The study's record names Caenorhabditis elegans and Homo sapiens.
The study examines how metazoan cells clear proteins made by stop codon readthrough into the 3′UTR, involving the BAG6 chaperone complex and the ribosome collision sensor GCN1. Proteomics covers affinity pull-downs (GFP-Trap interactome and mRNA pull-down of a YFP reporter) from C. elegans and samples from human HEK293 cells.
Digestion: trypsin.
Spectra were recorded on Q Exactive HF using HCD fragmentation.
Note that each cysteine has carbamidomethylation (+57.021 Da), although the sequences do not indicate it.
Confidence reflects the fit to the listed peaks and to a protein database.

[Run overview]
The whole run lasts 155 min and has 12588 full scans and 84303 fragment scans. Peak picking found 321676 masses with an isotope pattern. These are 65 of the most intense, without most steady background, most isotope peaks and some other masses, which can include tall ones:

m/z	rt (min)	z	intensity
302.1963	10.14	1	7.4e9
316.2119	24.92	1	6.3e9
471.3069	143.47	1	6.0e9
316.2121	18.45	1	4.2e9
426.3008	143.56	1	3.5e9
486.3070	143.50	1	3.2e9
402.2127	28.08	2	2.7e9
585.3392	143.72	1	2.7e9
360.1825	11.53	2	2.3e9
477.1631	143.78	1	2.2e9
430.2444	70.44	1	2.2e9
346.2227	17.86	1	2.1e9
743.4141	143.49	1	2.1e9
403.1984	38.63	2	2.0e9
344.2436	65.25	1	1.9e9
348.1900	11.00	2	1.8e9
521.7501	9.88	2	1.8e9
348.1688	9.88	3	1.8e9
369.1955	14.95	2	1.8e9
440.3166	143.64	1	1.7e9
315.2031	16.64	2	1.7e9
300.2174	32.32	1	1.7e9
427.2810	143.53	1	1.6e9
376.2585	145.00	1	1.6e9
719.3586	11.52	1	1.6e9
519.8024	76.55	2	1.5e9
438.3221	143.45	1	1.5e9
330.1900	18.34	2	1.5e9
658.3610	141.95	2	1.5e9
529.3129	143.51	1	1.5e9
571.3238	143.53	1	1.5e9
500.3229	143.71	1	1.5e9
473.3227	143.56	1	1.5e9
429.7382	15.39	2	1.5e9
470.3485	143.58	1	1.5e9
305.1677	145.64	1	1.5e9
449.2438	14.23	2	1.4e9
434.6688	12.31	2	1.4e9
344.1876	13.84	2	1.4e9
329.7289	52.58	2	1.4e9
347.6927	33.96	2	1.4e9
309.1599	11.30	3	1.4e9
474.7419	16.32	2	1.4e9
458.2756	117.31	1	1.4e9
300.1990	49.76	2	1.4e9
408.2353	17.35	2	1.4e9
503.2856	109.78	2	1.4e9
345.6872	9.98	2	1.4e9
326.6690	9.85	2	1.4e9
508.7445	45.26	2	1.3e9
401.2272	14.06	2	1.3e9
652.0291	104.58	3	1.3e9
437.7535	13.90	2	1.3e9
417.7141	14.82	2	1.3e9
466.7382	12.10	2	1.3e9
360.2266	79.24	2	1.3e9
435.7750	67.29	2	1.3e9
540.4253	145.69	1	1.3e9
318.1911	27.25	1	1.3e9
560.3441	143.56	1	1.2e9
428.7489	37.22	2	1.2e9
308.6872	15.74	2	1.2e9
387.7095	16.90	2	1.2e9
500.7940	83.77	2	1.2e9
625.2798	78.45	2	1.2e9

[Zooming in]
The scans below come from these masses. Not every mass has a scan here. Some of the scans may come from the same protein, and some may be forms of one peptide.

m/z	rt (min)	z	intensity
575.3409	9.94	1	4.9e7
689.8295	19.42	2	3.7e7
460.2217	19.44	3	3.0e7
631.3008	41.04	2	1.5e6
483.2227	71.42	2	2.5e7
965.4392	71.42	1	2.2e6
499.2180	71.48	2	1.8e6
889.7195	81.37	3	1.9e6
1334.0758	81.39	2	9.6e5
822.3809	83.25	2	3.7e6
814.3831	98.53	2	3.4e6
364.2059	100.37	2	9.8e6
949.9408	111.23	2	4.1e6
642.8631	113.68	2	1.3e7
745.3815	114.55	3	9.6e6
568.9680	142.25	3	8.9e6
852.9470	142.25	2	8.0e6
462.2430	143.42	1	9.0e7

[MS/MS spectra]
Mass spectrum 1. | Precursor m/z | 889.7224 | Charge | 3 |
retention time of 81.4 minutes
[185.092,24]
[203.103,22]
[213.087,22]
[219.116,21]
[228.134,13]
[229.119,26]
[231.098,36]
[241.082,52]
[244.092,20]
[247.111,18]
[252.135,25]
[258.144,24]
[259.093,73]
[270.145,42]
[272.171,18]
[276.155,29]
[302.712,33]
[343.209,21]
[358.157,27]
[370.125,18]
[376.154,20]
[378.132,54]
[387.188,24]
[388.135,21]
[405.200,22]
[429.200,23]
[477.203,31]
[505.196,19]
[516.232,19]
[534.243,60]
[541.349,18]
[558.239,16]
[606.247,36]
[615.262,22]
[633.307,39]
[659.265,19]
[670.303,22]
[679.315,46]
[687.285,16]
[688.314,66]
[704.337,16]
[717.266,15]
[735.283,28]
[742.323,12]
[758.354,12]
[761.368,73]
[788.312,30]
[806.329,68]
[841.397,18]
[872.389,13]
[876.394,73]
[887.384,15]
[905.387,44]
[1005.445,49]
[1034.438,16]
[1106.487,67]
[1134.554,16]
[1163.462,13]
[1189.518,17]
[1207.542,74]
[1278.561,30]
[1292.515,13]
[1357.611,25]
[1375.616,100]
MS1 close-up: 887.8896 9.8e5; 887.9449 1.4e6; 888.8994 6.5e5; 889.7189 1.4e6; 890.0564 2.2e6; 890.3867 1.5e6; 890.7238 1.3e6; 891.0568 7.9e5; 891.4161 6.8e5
Leading candidate: TEM[Oxidation]VEEAVEEEPATTEDGAVEEEK - 99%
Source protein: Endoplasmin homolog (enpl-1, Q22235)
Annotation:
1375.616 → y13
1207.542 → y11
876.394 → y8
761.368 → y7
259.093 → internal EE
806.329 → b7
1106.487 → y10
688.314 → y13(2+)
534.243 → y4
378.132 → b3
241.082 → internal EE-H2O
1005.445 → y9
679.315 → y13-H2O(2+)
905.387 → b8
270.145 → internal PAT
633.307 → y5
606.247 → b5
231.098 → b2
477.203 → b4
1278.561 → y12
788.312 → b7-H2O
276.155 → y2
735.283 → b6
229.119 → internal VE
252.135 → internal PAT-H2O
1357.611 → y13-H2O
387.188 → y3-H2O
258.144 → y2-H2O
429.200 → internal VEEA
405.200 → y3
615.262 → internal PATTED
213.087 → b2-H2O
203.103 → y3(2+)
388.135 → internal EEE
219.116 → internal M[Oxidation]V-CO
376.154 → internal EM[Oxidation]V
244.092 → internal DGA
505.196 → internal EM[Oxidation]VE
516.232 → y4-H2O
370.125 → internal EEE-H2O
247.111 → internal M[Oxidation]V
841.397 → b8-CH4SO
1189.518 → y11-H2O
1034.438 → b9
704.337 → y6
717.266 → b6-H2O
887.384 → b8-H2O
1292.515 → b11
228.134 → internal GAV
1163.462 → b10
742.323 → b7-CH4SO

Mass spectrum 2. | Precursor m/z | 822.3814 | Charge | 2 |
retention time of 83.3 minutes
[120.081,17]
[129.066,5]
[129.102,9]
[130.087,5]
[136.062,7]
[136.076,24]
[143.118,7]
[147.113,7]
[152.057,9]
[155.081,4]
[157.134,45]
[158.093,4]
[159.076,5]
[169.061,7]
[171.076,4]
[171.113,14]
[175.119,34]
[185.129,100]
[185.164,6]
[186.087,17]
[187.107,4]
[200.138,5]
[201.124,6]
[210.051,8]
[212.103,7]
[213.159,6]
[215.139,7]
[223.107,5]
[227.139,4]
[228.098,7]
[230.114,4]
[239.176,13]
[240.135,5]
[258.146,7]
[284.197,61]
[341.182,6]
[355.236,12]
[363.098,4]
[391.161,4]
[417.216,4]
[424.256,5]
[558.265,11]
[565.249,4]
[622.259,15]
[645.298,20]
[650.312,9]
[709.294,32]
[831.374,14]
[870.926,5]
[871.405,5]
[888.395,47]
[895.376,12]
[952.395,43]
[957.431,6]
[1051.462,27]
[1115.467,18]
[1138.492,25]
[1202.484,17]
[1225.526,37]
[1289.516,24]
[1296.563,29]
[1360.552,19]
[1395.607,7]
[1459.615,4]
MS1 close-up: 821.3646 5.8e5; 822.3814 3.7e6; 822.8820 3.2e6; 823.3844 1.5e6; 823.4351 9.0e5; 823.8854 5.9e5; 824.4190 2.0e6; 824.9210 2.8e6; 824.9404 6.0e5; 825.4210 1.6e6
Leading candidate: ALVASSYGWSGNM[Oxidation]ER - 99%
Source protein: Endoplasmin homolog (enpl-1, Q22235)
Annotation:
185.129 → b2
284.197 → b3
888.395 → y8-CH4SO
157.134 → a2
952.395 → y8
1225.526 → y11-CH4SO
175.119 → y1
709.294 → y6
1296.563 → y12-CH4SO
1051.462 → y9-CH4SO
1138.492 → y10-CH4SO
1289.516 → y11
136.076 → imm. Y
645.298 → y6-CH4SO
1360.552 → y12
1115.467 → y9
1202.484 → y10
622.259 → y5
171.113 → internal VA
831.374 → y7-CH4SO
895.376 → y7
355.236 → b4
558.265 → y5-CH4SO
258.146 → internal VAS
143.118 → internal VA-CO
213.159 → internal LV
185.164 → internal LV-CO
159.076 → internal AS
424.256 → b5-H2O
240.135 → internal VAS-H2O
1459.615 → y13
158.093 → y1-NH3
565.249 → y4

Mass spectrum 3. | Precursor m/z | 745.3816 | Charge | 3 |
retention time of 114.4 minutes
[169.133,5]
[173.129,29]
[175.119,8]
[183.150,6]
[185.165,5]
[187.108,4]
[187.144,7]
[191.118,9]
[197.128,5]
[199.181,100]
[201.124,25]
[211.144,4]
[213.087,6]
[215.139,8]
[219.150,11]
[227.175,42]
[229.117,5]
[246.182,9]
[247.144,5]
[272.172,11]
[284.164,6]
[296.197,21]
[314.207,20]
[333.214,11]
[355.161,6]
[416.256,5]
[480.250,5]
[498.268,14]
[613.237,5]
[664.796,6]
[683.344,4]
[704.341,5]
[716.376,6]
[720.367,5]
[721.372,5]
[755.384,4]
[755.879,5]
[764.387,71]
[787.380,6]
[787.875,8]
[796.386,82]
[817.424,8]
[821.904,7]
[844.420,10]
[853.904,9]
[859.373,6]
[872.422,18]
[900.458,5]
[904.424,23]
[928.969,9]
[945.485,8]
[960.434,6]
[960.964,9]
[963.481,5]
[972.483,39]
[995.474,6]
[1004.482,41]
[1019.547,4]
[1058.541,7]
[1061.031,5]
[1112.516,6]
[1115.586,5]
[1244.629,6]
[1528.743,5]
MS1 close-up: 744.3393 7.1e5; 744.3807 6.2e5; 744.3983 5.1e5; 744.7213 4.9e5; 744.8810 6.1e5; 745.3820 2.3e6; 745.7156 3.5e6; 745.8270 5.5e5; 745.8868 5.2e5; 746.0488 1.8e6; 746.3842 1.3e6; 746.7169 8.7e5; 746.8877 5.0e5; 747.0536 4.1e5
Leading candidate: LLSLTDPEQLRETEEM[Oxidation]SVK - 99%
Source protein: Endoplasmin homolog (enpl-1, Q22235)
Annotation:
199.181 → a2
796.386 → y13(2+)
764.387 → y13-CH4SO(2+)
227.175 → b2
1004.482 → y17(2+)
972.483 → y17-CH4SO(2+)
173.129 → internal LS-CO
201.124 → internal LS
904.424 → y15(2+)
296.197 → b3-H2O
314.207 → b3
872.422 → y15-CH4SO(2+)
333.214 → y3
853.904 → y14(2+)
246.182 → y2
928.969 → y16-CH4SO(2+)
960.964 → y16(2+)
787.875 → y13-NH3(2+)
215.139 → internal LT
187.144 → internal LT-CO
821.904 → y14-CH4SO(2+)
787.380 → y13-H2O(2+)
995.474 → y17-H2O(2+)
355.161 → internal PEQ
213.087 → internal DP
480.250 → y4
197.128 → internal LT-H2O
1061.031 → y18(2+)
683.344 → y11(2+)
187.108 → internal SV

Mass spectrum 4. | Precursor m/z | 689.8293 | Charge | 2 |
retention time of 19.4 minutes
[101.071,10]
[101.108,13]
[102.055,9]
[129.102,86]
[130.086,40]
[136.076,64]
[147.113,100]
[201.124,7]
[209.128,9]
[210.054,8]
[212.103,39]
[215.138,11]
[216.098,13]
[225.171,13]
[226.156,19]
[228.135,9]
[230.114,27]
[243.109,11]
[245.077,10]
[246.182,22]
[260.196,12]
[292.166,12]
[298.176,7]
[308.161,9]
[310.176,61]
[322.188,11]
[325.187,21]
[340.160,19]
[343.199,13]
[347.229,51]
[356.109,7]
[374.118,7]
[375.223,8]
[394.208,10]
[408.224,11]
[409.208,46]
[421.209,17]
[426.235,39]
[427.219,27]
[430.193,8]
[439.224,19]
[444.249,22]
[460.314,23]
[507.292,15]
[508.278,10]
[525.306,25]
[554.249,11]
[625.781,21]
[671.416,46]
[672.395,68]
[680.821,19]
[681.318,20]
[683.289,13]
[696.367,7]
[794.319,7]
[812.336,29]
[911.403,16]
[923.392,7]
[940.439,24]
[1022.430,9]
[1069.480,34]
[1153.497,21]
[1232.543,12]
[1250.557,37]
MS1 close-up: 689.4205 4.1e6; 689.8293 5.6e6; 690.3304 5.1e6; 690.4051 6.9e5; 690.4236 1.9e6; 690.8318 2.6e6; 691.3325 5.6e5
Leading candidate: KPNQVEEDEYK - 99%
Source protein: Endoplasmin homolog (enpl-1, Q22235)
Annotation:
147.113 → y1
129.102 → y1-H2O
136.076 → imm. Y
310.176 → y2
130.086 → y1-NH3
212.103 → internal PN
1250.557 → y10
1069.480 → b9
812.336 → y6
940.439 → b8
1153.497 → y9
625.781 → y10(2+)
681.318 → precursor-NH3(2+)
226.156 → b2
439.224 → y3
680.821 → precursor-H2O(2+)
340.160 → internal PNQ
421.209 → y3-H2O
911.403 → y7
683.289 → y5
101.108 → a1
1232.543 → b10
292.166 → y2-H2O
554.249 → y4
322.188 → b3-H2O
243.109 → internal NQ
245.077 → internal ED
101.071 → imm. Q
228.135 → internal QV
102.055 → imm. E
209.128 → b2-NH3
1022.430 → y8-NH3
696.367 → b6
356.109 → internal EED-H2O
374.118 → internal EED
794.319 → y6-H2O

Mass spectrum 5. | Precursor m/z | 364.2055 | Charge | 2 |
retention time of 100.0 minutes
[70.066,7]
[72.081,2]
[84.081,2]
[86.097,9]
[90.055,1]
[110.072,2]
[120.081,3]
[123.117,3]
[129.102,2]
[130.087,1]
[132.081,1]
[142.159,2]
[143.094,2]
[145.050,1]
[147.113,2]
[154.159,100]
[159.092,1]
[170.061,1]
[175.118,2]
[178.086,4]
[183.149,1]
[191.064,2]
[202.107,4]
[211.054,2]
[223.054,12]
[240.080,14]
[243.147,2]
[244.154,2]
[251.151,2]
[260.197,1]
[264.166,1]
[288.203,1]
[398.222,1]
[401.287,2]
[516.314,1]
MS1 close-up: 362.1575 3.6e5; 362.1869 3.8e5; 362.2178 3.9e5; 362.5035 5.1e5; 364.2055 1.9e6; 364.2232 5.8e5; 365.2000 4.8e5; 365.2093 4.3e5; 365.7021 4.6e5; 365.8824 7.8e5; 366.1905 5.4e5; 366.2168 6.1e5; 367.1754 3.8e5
Leading candidate: not identified

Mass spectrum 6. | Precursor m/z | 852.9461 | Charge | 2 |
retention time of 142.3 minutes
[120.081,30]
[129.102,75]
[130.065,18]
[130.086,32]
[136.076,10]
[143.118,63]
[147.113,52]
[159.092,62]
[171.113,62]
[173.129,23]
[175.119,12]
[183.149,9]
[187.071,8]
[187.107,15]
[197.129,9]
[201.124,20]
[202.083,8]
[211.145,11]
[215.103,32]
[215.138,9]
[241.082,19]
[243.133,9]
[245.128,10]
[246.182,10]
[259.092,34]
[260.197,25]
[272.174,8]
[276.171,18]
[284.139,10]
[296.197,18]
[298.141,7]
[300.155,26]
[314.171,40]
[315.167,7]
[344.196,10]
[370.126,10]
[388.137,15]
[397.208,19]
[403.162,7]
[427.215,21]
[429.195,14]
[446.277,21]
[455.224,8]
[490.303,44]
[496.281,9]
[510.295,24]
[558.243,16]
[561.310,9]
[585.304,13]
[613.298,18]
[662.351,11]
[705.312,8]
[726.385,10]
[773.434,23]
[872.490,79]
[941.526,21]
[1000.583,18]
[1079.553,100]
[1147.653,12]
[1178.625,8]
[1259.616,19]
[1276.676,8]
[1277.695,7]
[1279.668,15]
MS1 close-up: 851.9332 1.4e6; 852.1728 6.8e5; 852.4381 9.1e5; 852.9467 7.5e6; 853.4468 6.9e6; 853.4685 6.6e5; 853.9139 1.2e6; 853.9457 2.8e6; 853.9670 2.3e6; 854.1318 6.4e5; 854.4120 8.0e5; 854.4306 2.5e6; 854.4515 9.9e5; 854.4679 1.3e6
Leading candidate: GLEEEFKPLTDWLK - 99%
Source protein: Endoplasmin homolog (enpl-1, Q22235)
Annotation:
872.490 → y7
129.102 → y1-H2O
143.118 → a2
159.092 → imm. W
171.113 → b2
147.113 → y1
259.092 → internal EE
130.086 → y1-NH3
120.081 → imm. F
300.155 → b3
260.197 → y2
446.277 → y3
1259.616 → b11
241.082 → internal EE-H2O
613.298 → internal PLTDW
1000.583 → y8
276.171 → internal FK
558.243 → b5
388.137 → internal EEE
429.195 → b4
1147.653 → y9
662.351 → y5
211.145 → internal PL
726.385 → internal PLTDWL
370.126 → internal EEE-H2O
215.138 → internal LT
197.129 → internal LT-H2O
183.149 → internal PL-CO
243.133 → internal LE
561.310 → y4
705.312 → b6
403.162 → internal TDW

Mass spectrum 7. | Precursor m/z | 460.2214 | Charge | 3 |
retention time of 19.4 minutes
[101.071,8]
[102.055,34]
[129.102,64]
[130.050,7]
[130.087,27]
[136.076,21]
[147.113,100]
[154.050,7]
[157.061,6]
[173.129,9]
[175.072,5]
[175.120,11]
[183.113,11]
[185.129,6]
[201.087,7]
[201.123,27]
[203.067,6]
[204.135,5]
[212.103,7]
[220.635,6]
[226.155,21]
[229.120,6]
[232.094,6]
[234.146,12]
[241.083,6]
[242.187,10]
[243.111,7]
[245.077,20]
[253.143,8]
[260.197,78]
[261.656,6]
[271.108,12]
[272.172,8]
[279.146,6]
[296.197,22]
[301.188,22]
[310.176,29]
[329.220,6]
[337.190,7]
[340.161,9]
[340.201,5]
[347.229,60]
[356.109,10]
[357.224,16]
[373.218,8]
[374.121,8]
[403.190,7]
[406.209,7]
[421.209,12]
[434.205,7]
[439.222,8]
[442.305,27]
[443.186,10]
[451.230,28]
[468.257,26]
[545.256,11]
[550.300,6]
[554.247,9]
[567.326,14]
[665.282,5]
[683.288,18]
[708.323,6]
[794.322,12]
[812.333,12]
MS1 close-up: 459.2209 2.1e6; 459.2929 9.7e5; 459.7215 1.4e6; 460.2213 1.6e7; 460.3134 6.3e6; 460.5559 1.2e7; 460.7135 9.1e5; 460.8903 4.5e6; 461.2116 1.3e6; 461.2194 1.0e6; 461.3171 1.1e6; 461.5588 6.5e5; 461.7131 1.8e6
The same neutral mass as scan 4, in a different charge state and at about the same time. Shared peaks include that scan's b2, y1, y2, y3, y4, y5 and y6.
Leading candidate: KPNQVEEDEYK - 99%
Source protein: Endoplasmin homolog (enpl-1, Q22235)
Annotation:
147.113 → y1
129.102 → y1-H2O
102.055 → imm. E
310.176 → y2
451.230 → b4-NH3
130.087 → y1-NH3
468.257 → b4
136.076 → imm. Y
226.155 → b2
683.288 → y5
567.326 → b5
812.333 → y6
421.209 → y3-H2O
794.322 → y6-H2O
356.109 → internal EED-H2O
340.161 → internal PNQ
554.247 → y4
101.071 → imm. Q
439.222 → y3
374.121 → internal EED
550.300 → b5-NH3
665.282 → y5-H2O
340.201 → b3

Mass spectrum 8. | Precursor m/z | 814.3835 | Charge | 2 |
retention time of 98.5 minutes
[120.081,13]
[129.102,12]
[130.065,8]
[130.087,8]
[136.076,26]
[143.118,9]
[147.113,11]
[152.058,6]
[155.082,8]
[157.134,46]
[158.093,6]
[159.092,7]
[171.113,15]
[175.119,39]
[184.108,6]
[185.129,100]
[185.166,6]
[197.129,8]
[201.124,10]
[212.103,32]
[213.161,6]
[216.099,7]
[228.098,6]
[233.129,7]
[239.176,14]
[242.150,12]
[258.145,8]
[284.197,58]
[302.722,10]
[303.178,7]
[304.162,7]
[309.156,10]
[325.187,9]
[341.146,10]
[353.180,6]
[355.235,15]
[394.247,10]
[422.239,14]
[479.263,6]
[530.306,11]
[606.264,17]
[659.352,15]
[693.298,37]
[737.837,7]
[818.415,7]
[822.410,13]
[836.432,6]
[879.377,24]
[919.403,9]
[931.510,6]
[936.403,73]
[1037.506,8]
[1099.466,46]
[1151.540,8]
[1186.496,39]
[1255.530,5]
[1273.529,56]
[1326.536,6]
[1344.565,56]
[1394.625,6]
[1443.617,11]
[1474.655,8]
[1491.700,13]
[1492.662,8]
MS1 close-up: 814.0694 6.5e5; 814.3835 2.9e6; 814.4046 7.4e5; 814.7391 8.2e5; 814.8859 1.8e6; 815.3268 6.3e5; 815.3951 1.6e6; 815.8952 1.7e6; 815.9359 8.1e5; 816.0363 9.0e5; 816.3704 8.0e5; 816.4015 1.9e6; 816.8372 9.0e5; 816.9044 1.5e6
Relative to scan 2, this peptide measures about 16.00 Da lighter. Shared peaks include scan 2's b2, b3, b4 and y1. Moved by the same mass: scan 2's y5 to 606.264, y6 to 693.298, y7 to 879.377, y8 to 936.403, y9 to 1099.466.
Leading candidate: ALVASSYGWSGNMER - 99%
Source protein: Endoplasmin homolog (enpl-1, Q22235)
Annotation:
185.129 → b2
936.403 → y8
284.197 → b3
1273.529 → y11
1344.565 → y12
1099.466 → y9
157.134 → a2
175.119 → y1
1186.496 → y10
693.298 → y6
136.076 → imm. Y
879.377 → y7
606.264 → y5
171.113 → internal VA
355.235 → b4
143.118 → internal VA-CO
258.145 → internal VAS
159.092 → imm. W
304.162 → y2
213.161 → internal LV
185.166 → internal LV-CO
158.093 → y1-NH3

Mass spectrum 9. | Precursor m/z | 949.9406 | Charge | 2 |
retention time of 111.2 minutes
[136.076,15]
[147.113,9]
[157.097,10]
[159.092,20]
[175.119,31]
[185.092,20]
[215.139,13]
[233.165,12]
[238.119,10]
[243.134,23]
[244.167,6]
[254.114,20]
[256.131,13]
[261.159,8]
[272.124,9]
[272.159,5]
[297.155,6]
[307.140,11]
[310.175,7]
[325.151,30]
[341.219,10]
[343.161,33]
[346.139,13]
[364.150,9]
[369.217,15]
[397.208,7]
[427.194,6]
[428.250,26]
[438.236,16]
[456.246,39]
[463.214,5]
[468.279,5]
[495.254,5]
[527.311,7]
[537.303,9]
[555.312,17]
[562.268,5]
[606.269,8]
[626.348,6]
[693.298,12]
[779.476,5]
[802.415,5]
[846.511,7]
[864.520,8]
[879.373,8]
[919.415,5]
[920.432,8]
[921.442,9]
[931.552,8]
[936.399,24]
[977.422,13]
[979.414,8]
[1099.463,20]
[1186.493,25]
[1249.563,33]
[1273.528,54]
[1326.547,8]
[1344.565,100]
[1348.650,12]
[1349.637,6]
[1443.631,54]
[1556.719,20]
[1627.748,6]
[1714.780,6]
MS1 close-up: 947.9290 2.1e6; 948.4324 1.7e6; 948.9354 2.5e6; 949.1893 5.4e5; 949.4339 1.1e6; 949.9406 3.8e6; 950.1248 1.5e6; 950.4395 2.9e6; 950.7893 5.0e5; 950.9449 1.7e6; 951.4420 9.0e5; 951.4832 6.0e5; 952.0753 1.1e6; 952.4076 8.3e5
Against scan 8, this peptide measures about 271.11 Da heavier. Recurring here: scan 8's y5, y6, y7, y8, y9, y10, y11 and y12. Shifted by that mass: scan 8's b2 to 456.246 (b5 here), b3 to 555.312 (b6 here), b4 to 626.348 (b7 here).
Leading candidate: SPSALVASSYGWSGNMER - 99%
Source protein: Endoplasmin homolog (enpl-1, Q22235)
Annotation:
1344.565 → y12
1273.528 → y11
1443.631 → y13
456.246 → b5
343.161 → b4
175.119 → y1
325.151 → b4-H2O
428.250 → a5
1186.493 → y10
936.399 → y8
1556.719 → y14
185.092 → b2
159.092 → imm. W
254.114 → b3-H2O
1099.463 → y9
555.312 → b6
438.236 → b5-H2O
136.076 → imm. Y
256.131 → internal PSA
693.298 → y6
157.097 → a2
238.119 → internal PSA-H2O
272.124 → b3
537.303 → b6-H2O
606.269 → y5
879.373 → y7
1326.547 → y12-H2O
1627.748 → y15
1714.780 → y16
626.348 → b7
468.279 → internal PSALV
272.159 → internal SAL

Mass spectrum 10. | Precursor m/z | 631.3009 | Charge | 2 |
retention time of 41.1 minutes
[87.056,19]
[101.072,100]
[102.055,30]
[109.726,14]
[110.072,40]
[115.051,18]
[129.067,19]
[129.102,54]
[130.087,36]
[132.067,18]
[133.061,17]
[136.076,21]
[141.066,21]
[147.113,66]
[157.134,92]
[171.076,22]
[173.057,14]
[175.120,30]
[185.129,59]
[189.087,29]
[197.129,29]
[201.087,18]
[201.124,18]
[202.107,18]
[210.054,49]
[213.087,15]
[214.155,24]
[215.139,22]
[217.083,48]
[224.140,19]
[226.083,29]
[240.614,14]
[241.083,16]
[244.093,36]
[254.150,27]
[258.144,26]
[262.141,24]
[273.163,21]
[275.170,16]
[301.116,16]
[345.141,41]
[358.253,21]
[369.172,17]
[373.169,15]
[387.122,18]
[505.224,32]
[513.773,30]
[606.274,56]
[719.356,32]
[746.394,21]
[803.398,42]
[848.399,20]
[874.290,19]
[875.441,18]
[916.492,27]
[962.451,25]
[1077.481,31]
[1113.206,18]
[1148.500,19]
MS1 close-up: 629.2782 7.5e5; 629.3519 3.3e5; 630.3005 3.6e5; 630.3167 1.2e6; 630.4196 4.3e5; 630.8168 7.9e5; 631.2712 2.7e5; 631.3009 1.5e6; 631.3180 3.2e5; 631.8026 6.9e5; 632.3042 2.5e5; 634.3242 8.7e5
Leading candidate: LADNELTNEDK - 99%
Source protein: Ethanolamine-phosphate phospho-lyase homolog 1 (eppl-1, P91408)
Annotation:
157.134 → a2
147.113 → y1
185.129 → b2
606.274 → y5
129.102 → y1-H2O
345.141 → internal TNE
130.087 → y1-NH3
505.224 → y4
719.356 → y6
1077.481 → y9
102.055 → imm. E
962.451 → y8
262.141 → y2
848.399 → y7
1148.500 → y10
87.056 → imm. N
301.116 → internal ADN
373.169 → y3-H2O

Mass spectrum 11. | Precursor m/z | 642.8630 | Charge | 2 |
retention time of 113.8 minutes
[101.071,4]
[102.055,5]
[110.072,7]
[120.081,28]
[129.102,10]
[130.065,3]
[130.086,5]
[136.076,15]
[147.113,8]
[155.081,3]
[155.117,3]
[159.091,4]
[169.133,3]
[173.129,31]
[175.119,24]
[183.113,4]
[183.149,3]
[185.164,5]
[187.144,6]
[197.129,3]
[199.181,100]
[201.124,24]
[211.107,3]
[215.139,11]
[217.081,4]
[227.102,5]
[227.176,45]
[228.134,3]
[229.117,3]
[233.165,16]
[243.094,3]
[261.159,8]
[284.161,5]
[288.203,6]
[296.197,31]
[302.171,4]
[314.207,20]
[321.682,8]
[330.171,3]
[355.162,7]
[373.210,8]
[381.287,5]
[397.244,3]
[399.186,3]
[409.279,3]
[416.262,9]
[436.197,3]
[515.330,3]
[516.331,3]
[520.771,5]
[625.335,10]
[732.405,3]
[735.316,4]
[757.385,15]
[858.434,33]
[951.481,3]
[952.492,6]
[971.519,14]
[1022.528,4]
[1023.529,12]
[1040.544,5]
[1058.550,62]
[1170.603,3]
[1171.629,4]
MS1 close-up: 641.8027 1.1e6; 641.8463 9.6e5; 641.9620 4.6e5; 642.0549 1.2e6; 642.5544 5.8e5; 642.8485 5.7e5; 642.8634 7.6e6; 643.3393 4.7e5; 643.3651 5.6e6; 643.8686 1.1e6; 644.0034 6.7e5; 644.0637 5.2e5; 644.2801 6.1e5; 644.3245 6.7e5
Relative to scan 3, the neutral mass is about 949.41 Da lighter. Shared peaks include scan 3's b2 and b3. Moved by the same mass, divided by the ion's charge: scan 3's y13(2+) to 321.682 (y5(2+) here).
Leading candidate: LLSLTDPEQLR - 99%
Source protein: Endoplasmin homolog (enpl-1, Q22235)
Annotation:
199.181 → a2
1058.550 → y9
227.176 → b2
858.434 → y7
296.197 → b3-H2O
173.129 → internal LS-CO
201.124 → internal LS
175.119 → y1
314.207 → b3
757.385 → y6
971.519 → y8
215.139 → internal LT
625.335 → y5-NH3
416.262 → y3
321.682 → y5(2+)
355.162 → internal PEQ
288.203 → y2
187.144 → internal LT-CO
227.102 → internal PE
284.161 → internal SLT-H2O
520.771 → y9-H2O(2+)
102.055 → imm. E
1040.544 → y9-H2O
302.171 → internal SLT
183.113 → internal LS-H2O
1171.629 → y10
217.081 → internal TD
101.071 → imm. Q
197.129 → internal LT-H2O
409.279 → b4-H2O

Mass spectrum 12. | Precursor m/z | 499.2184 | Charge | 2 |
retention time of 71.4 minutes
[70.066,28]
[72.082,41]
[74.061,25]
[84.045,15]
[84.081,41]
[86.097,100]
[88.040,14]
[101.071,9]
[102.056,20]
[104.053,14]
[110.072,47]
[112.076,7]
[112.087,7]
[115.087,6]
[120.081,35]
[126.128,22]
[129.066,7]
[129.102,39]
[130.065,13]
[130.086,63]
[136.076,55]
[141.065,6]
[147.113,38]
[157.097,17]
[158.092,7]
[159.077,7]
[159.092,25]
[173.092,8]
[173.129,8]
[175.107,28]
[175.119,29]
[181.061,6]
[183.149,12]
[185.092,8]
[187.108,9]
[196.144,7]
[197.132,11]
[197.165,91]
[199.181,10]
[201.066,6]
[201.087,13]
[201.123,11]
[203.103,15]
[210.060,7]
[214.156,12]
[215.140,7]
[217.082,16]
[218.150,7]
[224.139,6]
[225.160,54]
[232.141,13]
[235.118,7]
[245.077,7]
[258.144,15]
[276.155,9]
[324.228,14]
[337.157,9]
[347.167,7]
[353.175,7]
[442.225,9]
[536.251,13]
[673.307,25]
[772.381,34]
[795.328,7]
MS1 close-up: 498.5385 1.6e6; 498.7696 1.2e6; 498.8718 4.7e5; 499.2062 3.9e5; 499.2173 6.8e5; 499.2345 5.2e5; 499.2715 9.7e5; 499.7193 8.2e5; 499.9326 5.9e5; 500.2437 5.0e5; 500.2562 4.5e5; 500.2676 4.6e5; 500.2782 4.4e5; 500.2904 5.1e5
Leading candidate: TTWDW[Dioxidation]EK - 45% / TTW[Dioxidation]DWEK - 40%
Too few site-determining ions to place the modification firmly.
Source protein: Endoplasmin homolog (enpl-1, Q22235)
Annotation (best match):
130.086 → y1-NH3
84.081 → imm. K-NH3
129.102 → y1-H2O
147.113 → y1
175.107 → a2
74.061 → a1
159.092 → imm. W
102.056 → imm. E
84.045 → imm. E-H2O
258.144 → y2-H2O
203.103 → b2
88.040 → imm. D
276.155 → y2
185.092 → b2-H2O
795.328 → y5

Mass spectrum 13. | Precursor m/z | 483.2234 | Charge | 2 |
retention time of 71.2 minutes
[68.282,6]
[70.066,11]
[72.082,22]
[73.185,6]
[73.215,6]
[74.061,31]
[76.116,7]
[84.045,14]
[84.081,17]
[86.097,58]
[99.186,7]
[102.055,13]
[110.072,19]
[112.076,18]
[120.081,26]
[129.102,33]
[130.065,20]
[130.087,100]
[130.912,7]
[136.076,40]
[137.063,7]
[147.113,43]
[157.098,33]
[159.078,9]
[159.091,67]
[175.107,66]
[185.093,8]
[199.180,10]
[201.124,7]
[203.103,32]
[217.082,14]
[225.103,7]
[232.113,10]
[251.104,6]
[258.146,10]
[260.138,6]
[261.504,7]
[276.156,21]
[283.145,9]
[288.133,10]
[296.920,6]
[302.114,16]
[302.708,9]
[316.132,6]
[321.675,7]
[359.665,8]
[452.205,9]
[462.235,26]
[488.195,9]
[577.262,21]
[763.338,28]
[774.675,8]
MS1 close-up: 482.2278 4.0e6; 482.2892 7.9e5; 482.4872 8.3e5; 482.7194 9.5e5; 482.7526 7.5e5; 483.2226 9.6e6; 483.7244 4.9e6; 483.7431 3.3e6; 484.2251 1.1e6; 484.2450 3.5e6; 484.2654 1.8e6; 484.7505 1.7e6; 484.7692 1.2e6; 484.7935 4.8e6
Leading candidate: TTWDWEK - 99%
Source protein: Endoplasmin homolog (enpl-1, Q22235)
Annotation:
130.087 → y1-NH3
159.091 → imm. W
175.107 → a2
147.113 → y1
129.102 → y1-H2O
203.103 → b2
74.061 → a1
763.338 → y5
462.235 → y3
577.262 → y4
276.156 → y2
84.081 → imm. K-NH3
302.114 → internal WD
84.045 → imm. E-H2O
102.055 → imm. E
258.146 → y2-H2O
288.133 → internal TW
488.195 → internal WDW
185.093 → b2-H2O
260.138 → internal TW-CO
316.132 → internal WE

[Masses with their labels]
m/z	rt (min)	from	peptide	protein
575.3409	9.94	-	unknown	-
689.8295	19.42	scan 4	KPNQVEEDEYK	enpl-1
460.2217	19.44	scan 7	KPNQVEEDEYK	enpl-1
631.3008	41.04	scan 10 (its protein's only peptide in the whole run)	LADNELTNEDK	eppl-1 (rests on one peptide)
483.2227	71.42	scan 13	TTWDWEK	enpl-1
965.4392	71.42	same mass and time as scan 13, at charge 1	TTWDWEK	enpl-1
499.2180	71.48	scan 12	TTWDW[Dioxidation]EK (site uncertain)	enpl-1
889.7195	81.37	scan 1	TEM[Oxidation]VEEAVEEEPATTEDGAVEEEK	enpl-1
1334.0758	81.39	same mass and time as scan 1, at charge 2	TEM[Oxidation]VEEAVEEEPATTEDGAVEEEK	enpl-1
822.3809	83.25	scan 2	ALVASSYGWSGNM[Oxidation]ER	enpl-1
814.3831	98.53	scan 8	ALVASSYGWSGNMER	enpl-1
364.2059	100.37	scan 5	unknown	-
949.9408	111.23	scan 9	SPSALVASSYGWSGNMER	enpl-1
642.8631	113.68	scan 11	LLSLTDPEQLR	enpl-1
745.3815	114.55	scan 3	LLSLTDPEQLRETEEM[Oxidation]SVK	enpl-1
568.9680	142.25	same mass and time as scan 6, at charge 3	GLEEEFKPLTDWLK	enpl-1
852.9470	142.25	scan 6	GLEEEFKPLTDWLK	enpl-1
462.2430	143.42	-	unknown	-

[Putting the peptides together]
- Scans 1, 2, 3, 4, 6, 7, 8, 9, 11, 12 and 13: 8 peptides of Endoplasmin homolog (enpl-1, Q22235). These scans cover residues 105-123, 274-297, 308-314, 325-335, 587-600 and 620-637 of its 760 residues.